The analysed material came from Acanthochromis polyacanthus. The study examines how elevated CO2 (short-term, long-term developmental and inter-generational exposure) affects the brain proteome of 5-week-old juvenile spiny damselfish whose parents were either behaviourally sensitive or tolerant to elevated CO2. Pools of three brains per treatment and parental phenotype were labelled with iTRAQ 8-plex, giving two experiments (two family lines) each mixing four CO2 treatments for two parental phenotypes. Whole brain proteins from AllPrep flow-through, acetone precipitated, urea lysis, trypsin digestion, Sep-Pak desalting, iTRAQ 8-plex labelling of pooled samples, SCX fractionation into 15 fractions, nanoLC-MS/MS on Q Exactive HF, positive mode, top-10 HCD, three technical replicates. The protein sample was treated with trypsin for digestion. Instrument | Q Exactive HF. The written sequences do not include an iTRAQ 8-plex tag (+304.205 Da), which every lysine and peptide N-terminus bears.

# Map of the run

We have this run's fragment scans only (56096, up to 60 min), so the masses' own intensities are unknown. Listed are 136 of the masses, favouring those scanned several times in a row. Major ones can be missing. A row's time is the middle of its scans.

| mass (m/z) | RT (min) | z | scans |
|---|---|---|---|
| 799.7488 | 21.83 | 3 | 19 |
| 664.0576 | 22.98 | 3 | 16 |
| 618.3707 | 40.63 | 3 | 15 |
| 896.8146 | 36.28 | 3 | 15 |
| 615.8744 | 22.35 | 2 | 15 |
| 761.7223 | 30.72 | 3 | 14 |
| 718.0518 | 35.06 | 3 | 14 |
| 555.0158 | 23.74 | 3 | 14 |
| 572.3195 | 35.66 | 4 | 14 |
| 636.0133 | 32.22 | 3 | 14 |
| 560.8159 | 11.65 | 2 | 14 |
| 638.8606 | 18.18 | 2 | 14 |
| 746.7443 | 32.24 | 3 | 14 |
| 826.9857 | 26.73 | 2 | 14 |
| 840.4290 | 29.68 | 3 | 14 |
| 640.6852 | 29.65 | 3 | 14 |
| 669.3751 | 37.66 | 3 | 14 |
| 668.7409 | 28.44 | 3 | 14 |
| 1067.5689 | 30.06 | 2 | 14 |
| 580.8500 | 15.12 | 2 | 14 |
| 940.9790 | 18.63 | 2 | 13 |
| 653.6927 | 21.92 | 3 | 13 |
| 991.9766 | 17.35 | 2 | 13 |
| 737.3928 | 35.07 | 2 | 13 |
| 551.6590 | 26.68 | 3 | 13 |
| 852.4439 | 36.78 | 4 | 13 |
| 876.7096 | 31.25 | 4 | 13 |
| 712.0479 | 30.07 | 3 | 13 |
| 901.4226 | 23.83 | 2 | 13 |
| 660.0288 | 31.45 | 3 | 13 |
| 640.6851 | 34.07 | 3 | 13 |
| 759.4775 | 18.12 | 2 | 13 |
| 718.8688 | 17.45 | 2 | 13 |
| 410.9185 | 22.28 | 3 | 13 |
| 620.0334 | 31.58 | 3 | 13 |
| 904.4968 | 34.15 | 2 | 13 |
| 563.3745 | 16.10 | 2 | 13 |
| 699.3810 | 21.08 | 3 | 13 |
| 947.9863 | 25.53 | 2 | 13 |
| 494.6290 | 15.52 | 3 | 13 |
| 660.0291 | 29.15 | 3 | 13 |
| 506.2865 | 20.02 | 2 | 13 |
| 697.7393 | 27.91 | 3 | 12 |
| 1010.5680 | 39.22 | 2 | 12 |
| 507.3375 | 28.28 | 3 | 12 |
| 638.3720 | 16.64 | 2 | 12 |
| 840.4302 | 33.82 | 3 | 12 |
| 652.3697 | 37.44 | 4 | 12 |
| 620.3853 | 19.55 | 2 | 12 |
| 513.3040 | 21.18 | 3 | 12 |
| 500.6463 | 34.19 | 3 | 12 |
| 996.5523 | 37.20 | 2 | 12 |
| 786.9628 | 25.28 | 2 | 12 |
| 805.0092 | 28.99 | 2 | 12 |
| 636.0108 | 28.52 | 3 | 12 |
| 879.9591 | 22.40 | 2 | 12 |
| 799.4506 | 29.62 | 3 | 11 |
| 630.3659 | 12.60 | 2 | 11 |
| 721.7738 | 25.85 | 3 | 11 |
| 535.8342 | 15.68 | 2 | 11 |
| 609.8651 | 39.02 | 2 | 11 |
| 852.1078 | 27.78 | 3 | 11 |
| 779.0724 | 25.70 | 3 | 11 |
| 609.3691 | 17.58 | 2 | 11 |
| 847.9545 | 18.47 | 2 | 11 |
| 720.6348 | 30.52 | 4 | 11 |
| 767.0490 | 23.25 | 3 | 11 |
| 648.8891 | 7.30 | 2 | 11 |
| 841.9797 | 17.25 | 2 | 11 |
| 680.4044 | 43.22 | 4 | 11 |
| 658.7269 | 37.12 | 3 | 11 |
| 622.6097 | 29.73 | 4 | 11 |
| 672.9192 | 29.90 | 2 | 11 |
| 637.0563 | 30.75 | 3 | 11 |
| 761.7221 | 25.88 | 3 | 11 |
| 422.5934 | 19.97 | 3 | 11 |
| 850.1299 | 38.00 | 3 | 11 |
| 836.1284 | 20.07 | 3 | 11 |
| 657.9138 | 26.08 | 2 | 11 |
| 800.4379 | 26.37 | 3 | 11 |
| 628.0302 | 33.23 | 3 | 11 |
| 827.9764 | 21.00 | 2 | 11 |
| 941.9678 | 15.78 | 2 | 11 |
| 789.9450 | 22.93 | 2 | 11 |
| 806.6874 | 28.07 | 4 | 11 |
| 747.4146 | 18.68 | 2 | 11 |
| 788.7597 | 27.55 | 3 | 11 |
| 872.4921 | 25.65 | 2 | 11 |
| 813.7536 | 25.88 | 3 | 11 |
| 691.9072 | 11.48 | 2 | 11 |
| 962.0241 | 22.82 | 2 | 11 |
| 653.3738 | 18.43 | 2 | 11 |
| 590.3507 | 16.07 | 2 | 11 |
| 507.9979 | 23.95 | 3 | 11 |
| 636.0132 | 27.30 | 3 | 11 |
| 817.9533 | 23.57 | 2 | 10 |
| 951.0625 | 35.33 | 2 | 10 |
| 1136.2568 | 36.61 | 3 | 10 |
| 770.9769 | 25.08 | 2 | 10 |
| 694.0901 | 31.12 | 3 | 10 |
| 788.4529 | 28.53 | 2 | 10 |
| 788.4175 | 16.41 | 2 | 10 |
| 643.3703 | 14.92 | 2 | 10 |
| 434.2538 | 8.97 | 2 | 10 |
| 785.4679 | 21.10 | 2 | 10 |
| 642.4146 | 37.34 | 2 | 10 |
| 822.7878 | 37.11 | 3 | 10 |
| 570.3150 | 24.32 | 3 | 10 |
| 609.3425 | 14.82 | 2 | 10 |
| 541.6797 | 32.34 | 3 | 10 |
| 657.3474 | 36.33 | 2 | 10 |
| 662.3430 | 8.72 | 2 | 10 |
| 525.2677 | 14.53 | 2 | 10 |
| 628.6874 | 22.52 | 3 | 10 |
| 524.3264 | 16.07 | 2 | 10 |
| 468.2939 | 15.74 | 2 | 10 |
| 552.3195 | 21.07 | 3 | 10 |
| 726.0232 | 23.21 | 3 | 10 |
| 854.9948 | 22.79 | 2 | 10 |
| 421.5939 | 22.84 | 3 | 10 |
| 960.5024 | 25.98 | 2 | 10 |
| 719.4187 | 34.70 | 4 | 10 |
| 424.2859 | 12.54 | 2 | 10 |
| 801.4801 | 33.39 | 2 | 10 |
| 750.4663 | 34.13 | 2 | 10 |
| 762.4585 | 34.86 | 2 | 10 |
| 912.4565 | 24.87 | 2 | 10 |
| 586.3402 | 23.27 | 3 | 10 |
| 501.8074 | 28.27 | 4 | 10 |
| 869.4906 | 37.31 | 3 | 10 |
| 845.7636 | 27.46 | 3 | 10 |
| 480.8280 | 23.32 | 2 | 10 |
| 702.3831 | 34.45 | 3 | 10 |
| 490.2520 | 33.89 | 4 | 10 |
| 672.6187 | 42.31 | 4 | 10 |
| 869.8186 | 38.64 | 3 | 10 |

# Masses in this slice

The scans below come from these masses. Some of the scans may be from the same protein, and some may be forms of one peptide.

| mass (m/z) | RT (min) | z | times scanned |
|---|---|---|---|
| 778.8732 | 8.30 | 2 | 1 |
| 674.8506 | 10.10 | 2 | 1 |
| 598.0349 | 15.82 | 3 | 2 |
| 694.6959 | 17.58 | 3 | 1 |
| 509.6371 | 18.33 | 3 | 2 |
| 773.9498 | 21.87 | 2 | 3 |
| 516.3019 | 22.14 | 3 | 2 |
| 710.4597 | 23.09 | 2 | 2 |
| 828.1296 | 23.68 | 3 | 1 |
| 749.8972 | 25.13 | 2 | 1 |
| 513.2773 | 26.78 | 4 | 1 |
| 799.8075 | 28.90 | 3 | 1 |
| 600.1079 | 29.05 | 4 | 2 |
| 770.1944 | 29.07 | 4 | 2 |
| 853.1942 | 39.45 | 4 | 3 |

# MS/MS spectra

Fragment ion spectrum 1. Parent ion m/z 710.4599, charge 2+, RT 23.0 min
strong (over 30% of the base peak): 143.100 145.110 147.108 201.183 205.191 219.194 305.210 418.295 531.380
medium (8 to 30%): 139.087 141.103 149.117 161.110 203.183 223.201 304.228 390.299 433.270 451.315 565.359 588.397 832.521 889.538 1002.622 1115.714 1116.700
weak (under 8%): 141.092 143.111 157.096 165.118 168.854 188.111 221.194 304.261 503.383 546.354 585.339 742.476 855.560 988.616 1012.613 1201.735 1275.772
Proposed sequence: ILGPGLNK
Reliability: 99%
From: Ribosomal protein (A0A3Q1EMF9)
Annotated peaks:
451.32  y1
565.36  y2
832.52  y5
889.54  y6
1002.62  y7
418.30  b1
531.38  b2
588.40  b3
742.48  b5
855.56  b6
390.30  a1
503.38  a2
305.21  whole tag

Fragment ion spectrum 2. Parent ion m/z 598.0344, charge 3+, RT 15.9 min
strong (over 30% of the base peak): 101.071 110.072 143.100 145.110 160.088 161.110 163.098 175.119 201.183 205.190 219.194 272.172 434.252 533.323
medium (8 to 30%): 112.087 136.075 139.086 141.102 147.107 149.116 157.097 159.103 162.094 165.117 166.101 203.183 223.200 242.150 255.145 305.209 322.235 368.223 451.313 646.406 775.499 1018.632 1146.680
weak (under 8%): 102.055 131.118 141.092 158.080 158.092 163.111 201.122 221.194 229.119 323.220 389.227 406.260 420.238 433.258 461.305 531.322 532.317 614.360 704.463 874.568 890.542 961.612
Proposed sequence: EVLQGSVAKPR
Reliability: 99%
From: Ribosomal protein (A0A3Q1EMF9)
Annotated peaks:
175.12  y1
272.17  y2
704.46  y3
775.50  y4
874.57  y5
961.61  y6
1018.63  y7
1146.68  y8
434.25  b1
533.32  b2
646.41  b3
158.09  y1-NH3
255.15  y2-NH3
406.26  a1
101.07  immonium Q
102.06  immonium E
112.09  immonium R-NH3
305.21  whole tag

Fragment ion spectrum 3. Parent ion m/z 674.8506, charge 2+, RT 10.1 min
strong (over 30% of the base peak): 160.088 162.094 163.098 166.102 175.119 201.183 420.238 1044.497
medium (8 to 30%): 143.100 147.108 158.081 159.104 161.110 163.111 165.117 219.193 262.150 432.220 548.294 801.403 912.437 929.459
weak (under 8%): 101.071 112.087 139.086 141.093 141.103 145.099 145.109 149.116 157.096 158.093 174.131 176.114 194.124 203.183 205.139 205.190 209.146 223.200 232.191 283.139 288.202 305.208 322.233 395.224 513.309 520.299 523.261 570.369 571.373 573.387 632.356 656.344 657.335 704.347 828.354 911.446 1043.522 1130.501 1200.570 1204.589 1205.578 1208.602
Proposed sequence: DQPGQAAAMR
Reliability: 99%
From: Ral GTPase activating protein catalytic subunit alpha 1 (A0A3Q1FIR4)
Annotated peaks:
175.12  y1
704.35  y7
801.40  y8
929.46  y9
420.24  b1
548.29  b2
1043.52  b8
158.09  y1-NH3
912.44  y9-NH3
520.30  a2
101.07  immonium Q
112.09  immonium R-NH3
305.21  whole tag

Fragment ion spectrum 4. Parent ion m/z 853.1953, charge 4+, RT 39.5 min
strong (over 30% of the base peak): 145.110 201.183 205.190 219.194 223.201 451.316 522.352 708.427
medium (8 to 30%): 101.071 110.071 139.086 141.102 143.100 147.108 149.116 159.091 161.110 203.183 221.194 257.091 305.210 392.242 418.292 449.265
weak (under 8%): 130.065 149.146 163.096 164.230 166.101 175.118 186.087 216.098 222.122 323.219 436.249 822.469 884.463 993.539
Proposed sequence: unassigned

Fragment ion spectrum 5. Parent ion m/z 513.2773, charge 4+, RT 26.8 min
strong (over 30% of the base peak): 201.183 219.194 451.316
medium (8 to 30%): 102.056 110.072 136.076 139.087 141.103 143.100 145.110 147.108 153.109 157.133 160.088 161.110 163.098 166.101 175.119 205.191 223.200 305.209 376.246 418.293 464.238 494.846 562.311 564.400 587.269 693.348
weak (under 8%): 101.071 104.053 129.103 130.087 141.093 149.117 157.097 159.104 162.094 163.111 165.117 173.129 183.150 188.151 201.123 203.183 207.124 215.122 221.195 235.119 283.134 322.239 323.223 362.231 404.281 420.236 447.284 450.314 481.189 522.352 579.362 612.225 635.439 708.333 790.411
Proposed sequence: AADMPHMDIEALK
Reliability: 99%
From: Ribosomal protein (A0A3Q1EMF9)
Annotated peaks:
451.32  y1
564.40  y2
635.44  y3
376.25  b1
447.28  b2
562.31  b3
693.35  b4
790.41  b5
464.24  b6++
587.27  b8++
708.33  b10++
102.06  immonium E
104.05  immonium M
110.07  immonium H
305.21  whole tag

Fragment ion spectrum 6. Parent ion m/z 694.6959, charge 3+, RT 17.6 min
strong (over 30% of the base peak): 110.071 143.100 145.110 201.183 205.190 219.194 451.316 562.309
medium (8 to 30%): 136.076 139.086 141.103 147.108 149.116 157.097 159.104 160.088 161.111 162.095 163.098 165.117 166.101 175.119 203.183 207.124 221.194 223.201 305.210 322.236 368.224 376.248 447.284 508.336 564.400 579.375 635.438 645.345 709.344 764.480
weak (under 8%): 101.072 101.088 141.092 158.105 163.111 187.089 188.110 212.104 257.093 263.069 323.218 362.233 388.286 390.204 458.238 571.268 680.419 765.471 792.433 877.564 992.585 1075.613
Compared with scan 5, the neutral mass is about 31.99 Da heavier. Recurring here: scan 5's b1, b2, b3, y1, y2 and y3.
Proposed sequence: AADM(ox)PHM(ox)DIEALK
Reliability: 99%
From: Ribosomal protein (A0A3Q1EMF9)
Annotated peaks:
451.32  y1
564.40  y2
635.44  y3
764.48  y4
877.56  y5
992.59  y6
376.25  b1
447.28  b2
562.31  b3
709.34  b4
645.35  b4-CH4SO
110.07  immonium H
305.21  whole tag

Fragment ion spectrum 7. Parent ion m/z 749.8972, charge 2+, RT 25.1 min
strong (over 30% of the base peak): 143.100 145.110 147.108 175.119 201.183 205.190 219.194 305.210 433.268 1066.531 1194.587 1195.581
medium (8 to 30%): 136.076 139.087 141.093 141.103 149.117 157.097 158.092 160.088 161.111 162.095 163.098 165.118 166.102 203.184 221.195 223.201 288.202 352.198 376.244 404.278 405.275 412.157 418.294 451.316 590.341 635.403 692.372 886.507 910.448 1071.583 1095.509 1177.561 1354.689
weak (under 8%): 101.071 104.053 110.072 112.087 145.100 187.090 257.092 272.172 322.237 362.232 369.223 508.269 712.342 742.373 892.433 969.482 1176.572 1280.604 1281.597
Proposed sequence: QPSGLFFQDR
Reliability: 60%
Not ruled out: something unlisted, 40%
From: Dehydrogenase/reductase (SDR family) member 12 (A0A3Q1G7E7), if the peptide is right
Annotated peaks:
175.12  y1
712.34  y5
969.48  y8
1066.53  y9
433.27  b1
158.09  y1-NH3
405.28  a1
101.07  immonium Q
112.09  immonium R-NH3
305.21  whole tag

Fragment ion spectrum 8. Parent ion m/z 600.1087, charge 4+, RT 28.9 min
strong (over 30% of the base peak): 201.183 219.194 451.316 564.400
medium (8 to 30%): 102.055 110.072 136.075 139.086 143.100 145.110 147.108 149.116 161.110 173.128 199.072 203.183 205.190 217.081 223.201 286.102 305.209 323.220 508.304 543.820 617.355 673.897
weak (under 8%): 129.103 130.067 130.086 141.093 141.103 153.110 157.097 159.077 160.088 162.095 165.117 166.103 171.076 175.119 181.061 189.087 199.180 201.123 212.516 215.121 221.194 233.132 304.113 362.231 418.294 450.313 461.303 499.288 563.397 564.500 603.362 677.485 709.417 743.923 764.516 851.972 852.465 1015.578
Proposed sequence: KYDAFLASESLIK
Reliability: 99%
From: Ribosomal protein (A0A3Q1EMF9)
Annotated peaks:
451.32  y1
564.40  y2
677.49  y3
764.52  y4
508.30  b3++
543.82  b4++
617.36  b5++
673.90  b6++
709.42  b7++
743.92  b8-H2O++
851.97  b10-H2O++
286.10  internal SES-H2O
304.11  internal SES
102.06  immonium E
136.08  immonium Y
305.21  whole tag

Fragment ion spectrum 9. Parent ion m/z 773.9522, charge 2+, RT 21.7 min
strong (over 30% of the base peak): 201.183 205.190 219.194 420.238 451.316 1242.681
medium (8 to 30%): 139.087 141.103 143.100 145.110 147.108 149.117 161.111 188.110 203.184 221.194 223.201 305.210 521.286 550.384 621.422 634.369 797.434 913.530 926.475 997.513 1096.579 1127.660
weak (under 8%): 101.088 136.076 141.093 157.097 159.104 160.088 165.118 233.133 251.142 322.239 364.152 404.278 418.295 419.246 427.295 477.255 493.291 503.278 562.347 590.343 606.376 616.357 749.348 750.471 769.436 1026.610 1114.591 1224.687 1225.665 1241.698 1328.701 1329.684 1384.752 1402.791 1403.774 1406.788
Proposed sequence: DTLYEAVK
Reliability: 99%
From: Ribosomal protein (A0A3Q1EMF9)
Annotated peaks:
451.32  y1
550.38  y2
621.42  y3
750.47  y4
913.53  y5
1026.61  y6
1127.66  y7
420.24  b1
521.29  b2
634.37  b3
797.43  b4
926.48  b5
997.51  b6
1096.58  b7
503.28  b2-H2O
616.36  b3-H2O
493.29  a2
606.38  a3
769.44  a4
364.15  internal YEA
136.08  immonium Y
305.21  whole tag

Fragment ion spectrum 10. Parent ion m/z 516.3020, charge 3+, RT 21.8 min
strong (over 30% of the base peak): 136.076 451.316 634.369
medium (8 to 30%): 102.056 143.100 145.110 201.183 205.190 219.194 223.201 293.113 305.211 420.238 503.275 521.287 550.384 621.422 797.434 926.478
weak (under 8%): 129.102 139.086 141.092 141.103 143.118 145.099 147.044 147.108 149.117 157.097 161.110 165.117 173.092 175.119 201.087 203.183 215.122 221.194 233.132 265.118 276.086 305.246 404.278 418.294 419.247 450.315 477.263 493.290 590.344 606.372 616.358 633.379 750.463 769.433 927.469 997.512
Same neutral mass as scan 9, in a different charge state and at about the same time. Recurring here: that scan's b3, b4, b5, b6, y1, y2, y3 and y4.
Proposed sequence: DTLYEAVK
Reliability: 99%
From: Ribosomal protein (A0A3Q1EMF9)
Annotated peaks:
451.32  y1
550.38  y2
621.42  y3
750.46  y4
420.24  b1
521.29  b2
634.37  b3
797.43  b4
926.48  b5
997.51  b6
503.28  b2-H2O
616.36  b3-H2O
493.29  a2
606.37  a3
769.43  a4
173.09  internal EA-CO
201.09  internal EA
265.12  internal YE-CO
293.11  internal YE
102.06  immonium E
136.08  immonium Y
305.21  whole tag

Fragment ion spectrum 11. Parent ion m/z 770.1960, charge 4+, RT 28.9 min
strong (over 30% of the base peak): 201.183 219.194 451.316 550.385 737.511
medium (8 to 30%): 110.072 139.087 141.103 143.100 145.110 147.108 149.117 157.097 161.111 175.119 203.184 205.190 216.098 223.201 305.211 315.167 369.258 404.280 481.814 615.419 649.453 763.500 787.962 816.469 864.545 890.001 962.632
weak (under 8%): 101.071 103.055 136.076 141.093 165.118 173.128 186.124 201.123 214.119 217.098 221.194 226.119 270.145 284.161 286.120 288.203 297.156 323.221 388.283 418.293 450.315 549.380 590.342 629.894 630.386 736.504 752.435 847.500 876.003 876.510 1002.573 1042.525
Proposed sequence: no confident match

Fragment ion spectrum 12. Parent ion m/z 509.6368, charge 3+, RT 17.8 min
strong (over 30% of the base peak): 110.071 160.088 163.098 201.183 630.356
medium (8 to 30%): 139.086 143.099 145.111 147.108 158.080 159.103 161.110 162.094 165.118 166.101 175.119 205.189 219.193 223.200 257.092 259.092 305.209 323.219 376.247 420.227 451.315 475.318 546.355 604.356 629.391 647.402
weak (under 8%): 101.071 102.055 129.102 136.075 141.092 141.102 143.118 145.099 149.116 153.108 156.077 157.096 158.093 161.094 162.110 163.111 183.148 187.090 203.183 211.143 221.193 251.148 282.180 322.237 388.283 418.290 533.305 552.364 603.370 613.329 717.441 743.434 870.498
Proposed sequence: AVATHLPLASSR
Reliability: 99%
From: Dehydrogenase/reductase (SDR family) member 12 (A0A3Q1G7E7)
Annotated peaks:
175.12  y1
533.31  y5
630.36  y6
743.43  y7
376.25  b1
475.32  b2
546.36  b3
647.40  b4
158.09  y1-NH3
613.33  y6-NH3
629.39  b4-H2O
282.18  internal PLA
110.07  immonium H

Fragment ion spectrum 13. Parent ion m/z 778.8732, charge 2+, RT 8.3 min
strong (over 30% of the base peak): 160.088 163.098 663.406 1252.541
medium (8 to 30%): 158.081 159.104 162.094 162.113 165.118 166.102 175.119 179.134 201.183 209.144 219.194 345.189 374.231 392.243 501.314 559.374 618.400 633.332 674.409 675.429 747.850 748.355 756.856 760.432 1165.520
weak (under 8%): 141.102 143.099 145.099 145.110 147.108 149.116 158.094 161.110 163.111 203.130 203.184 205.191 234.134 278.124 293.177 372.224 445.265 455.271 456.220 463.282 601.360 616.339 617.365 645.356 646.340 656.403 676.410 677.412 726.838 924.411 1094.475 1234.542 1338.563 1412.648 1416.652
Proposed sequence: SAGSSDDSSGGGLR
Reliability: 90%
From: Ral GTPase activating protein catalytic subunit alpha 1 (A0A3Q1FIR4)
Annotated peaks:
175.12  y1
633.33  y7
748.36  y8
1094.48  y12
1165.52  y13
392.24  b1
463.28  b2
924.41  b7
158.09  y1-NH3
445.27  b2-H2O

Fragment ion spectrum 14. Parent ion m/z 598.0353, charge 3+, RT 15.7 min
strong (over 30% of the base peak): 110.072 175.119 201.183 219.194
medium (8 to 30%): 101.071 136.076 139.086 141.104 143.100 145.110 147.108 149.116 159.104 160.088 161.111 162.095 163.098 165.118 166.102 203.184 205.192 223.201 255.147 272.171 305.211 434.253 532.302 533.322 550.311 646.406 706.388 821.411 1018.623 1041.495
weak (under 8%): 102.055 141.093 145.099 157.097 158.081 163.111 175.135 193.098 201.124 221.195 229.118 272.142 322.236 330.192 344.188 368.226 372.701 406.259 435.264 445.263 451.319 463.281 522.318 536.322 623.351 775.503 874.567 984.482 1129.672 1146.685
Same precursor as scan 2 and at about the same time. Shared peaks include that scan's b2, b3, y1, y2, y4, y5, y7 and y8.
Proposed sequence: EVLQGSVAKPR
Reliability: 99%
From: Ribosomal protein (A0A3Q1EMF9)
Annotated peaks:
175.12  y1
272.17  y2
775.50  y4
874.57  y5
1018.62  y7
1146.69  y8
434.25  b1
533.32  b2
646.41  b3
255.15  y2-NH3
406.26  a1
101.07  immonium Q
102.06  immonium E
305.21  whole tag

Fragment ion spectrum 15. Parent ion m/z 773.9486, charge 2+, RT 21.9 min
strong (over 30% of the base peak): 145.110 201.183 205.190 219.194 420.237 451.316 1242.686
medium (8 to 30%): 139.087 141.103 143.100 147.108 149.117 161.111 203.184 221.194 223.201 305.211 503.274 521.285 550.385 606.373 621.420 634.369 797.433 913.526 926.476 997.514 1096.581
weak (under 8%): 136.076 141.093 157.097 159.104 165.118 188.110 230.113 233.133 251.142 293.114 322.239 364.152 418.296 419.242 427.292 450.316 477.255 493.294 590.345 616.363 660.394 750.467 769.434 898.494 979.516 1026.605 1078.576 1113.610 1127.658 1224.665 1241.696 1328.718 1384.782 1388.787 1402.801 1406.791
The same neutral mass as scan 10, at another charge and at about the same time. Shared peaks include scan 10's b3, b4, b5, b6, y1, y2, y3 and y4.
Proposed sequence: DTLYEAVK
Reliability: 99%
From: Ribosomal protein (A0A3Q1EMF9)
Annotated peaks:
451.32  y1
550.39  y2
621.42  y3
750.47  y4
913.53  y5
1026.61  y6
1127.66  y7
420.24  b1
521.29  b2
634.37  b3
797.43  b4
926.48  b5
997.51  b6
1096.58  b7
503.27  b2-H2O
616.36  b3-H2O
1078.58  b7-H2O
493.29  a2
606.37  a3
769.43  a4
364.15  internal YEA
136.08  immonium Y
305.21  whole tag

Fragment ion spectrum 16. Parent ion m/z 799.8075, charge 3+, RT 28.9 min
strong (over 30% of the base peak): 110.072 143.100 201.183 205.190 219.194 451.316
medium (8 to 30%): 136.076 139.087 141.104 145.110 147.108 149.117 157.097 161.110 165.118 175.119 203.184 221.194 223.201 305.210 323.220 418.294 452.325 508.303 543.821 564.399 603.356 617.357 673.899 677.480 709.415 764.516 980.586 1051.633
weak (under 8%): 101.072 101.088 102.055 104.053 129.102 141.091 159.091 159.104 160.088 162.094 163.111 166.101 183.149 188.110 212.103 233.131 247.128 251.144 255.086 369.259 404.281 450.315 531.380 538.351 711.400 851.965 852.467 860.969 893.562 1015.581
Same neutral mass as scan 8, at another charge and at about the same time. The peaks in common include scan 8's b4++, b5++, b6++, b7++, y1, y2, y3 and y4.
Proposed sequence: KYDAFLASESLIK
Reliability: 99%
From: Ribosomal protein (A0A3Q1EMF9)
Annotated peaks:
451.32  y1
564.40  y2
677.48  y3
764.52  y4
893.56  y5
980.59  y6
1051.63  y7
369.26  b1++
508.30  b3++
543.82  b4++
617.36  b5++
673.90  b6++
709.42  b7++
860.97  b10++
851.97  b10-H2O++
102.06  immonium E
136.08  immonium Y
305.21  whole tag
852.47  b10-H2O++ isotope

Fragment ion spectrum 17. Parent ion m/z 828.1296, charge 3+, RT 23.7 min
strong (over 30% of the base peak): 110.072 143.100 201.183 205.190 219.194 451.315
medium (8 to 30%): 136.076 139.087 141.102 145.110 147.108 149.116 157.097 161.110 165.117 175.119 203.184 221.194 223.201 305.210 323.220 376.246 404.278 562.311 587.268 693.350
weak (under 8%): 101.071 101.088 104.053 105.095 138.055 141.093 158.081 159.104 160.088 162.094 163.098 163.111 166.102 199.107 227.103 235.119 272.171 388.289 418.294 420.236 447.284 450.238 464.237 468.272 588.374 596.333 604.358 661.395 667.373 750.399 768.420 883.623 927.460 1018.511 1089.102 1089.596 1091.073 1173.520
Against scan 5, the neutral mass is about 432.29 Da heavier. Recurring here: that scan's b1, b2, b3, b4, b6++, b8++ and y1.
Proposed sequence: AADMPHMDIEALKK
Reliability: 90%
From: Ribosomal protein (A0A3Q1EMF9)
Annotated peaks:
451.32  y1
376.25  b1
447.28  b2
562.31  b3
693.35  b4
927.46  b6
464.24  b6++
1173.52  b8
587.27  b8++
104.05  immonium M
110.07  immonium H
305.21  whole tag

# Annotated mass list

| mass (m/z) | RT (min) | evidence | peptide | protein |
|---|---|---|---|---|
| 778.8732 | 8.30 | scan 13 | SAGSSDDSSGGGLR | Ral GTPase activating protein catalytic subunit alpha 1 (A0A3Q1FIR4) |
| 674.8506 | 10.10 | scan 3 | DQPGQAAAMR | Ral GTPase activating protein catalytic subunit alpha 1 (A0A3Q1FIR4) |
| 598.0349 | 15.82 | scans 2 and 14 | EVLQGSVAKPR | Ribosomal protein (A0A3Q1EMF9) |
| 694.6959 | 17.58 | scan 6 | AADM(ox)PHM(ox)DIEALK | Ribosomal protein (A0A3Q1EMF9) |
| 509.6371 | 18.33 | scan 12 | AVATHLPLASSR | Dehydrogenase/reductase (SDR family) member 12 (A0A3Q1G7E7) |
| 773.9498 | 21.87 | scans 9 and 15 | DTLYEAVK | Ribosomal protein (A0A3Q1EMF9) |
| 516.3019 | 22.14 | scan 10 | DTLYEAVK | Ribosomal protein (A0A3Q1EMF9) |
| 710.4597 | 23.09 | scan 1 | ILGPGLNK | Ribosomal protein (A0A3Q1EMF9) |
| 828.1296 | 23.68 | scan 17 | AADMPHMDIEALKK | Ribosomal protein (A0A3Q1EMF9) |
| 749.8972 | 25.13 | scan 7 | QPSGLFFQDR (uncertain) | Dehydrogenase/reductase (SDR family) member 12 (A0A3Q1G7E7), if the peptide is right |
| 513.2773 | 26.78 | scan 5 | AADMPHMDIEALK | Ribosomal protein (A0A3Q1EMF9) |
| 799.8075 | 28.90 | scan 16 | KYDAFLASESLIK | Ribosomal protein (A0A3Q1EMF9) |
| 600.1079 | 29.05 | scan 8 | KYDAFLASESLIK | Ribosomal protein (A0A3Q1EMF9) |
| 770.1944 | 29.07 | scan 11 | unlabelled | - |
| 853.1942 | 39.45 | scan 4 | unlabelled | - |

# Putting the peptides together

- Scans 1, 2, 5, 6, 8, 9, 10, 14, 15, 16 and 17: 6 peptides of Ribosomal protein (A0A3Q1EMF9). These scans cover residues 7-25, 78-91, 105-117 and 122-129 of its 216 residues.
- Scans 3 and 13: 2 peptides of Ral GTPase activating protein catalytic subunit alpha 1 (A0A3Q1FIR4). These scans cover residues 347-360 and 721-730 of its 2250 residues.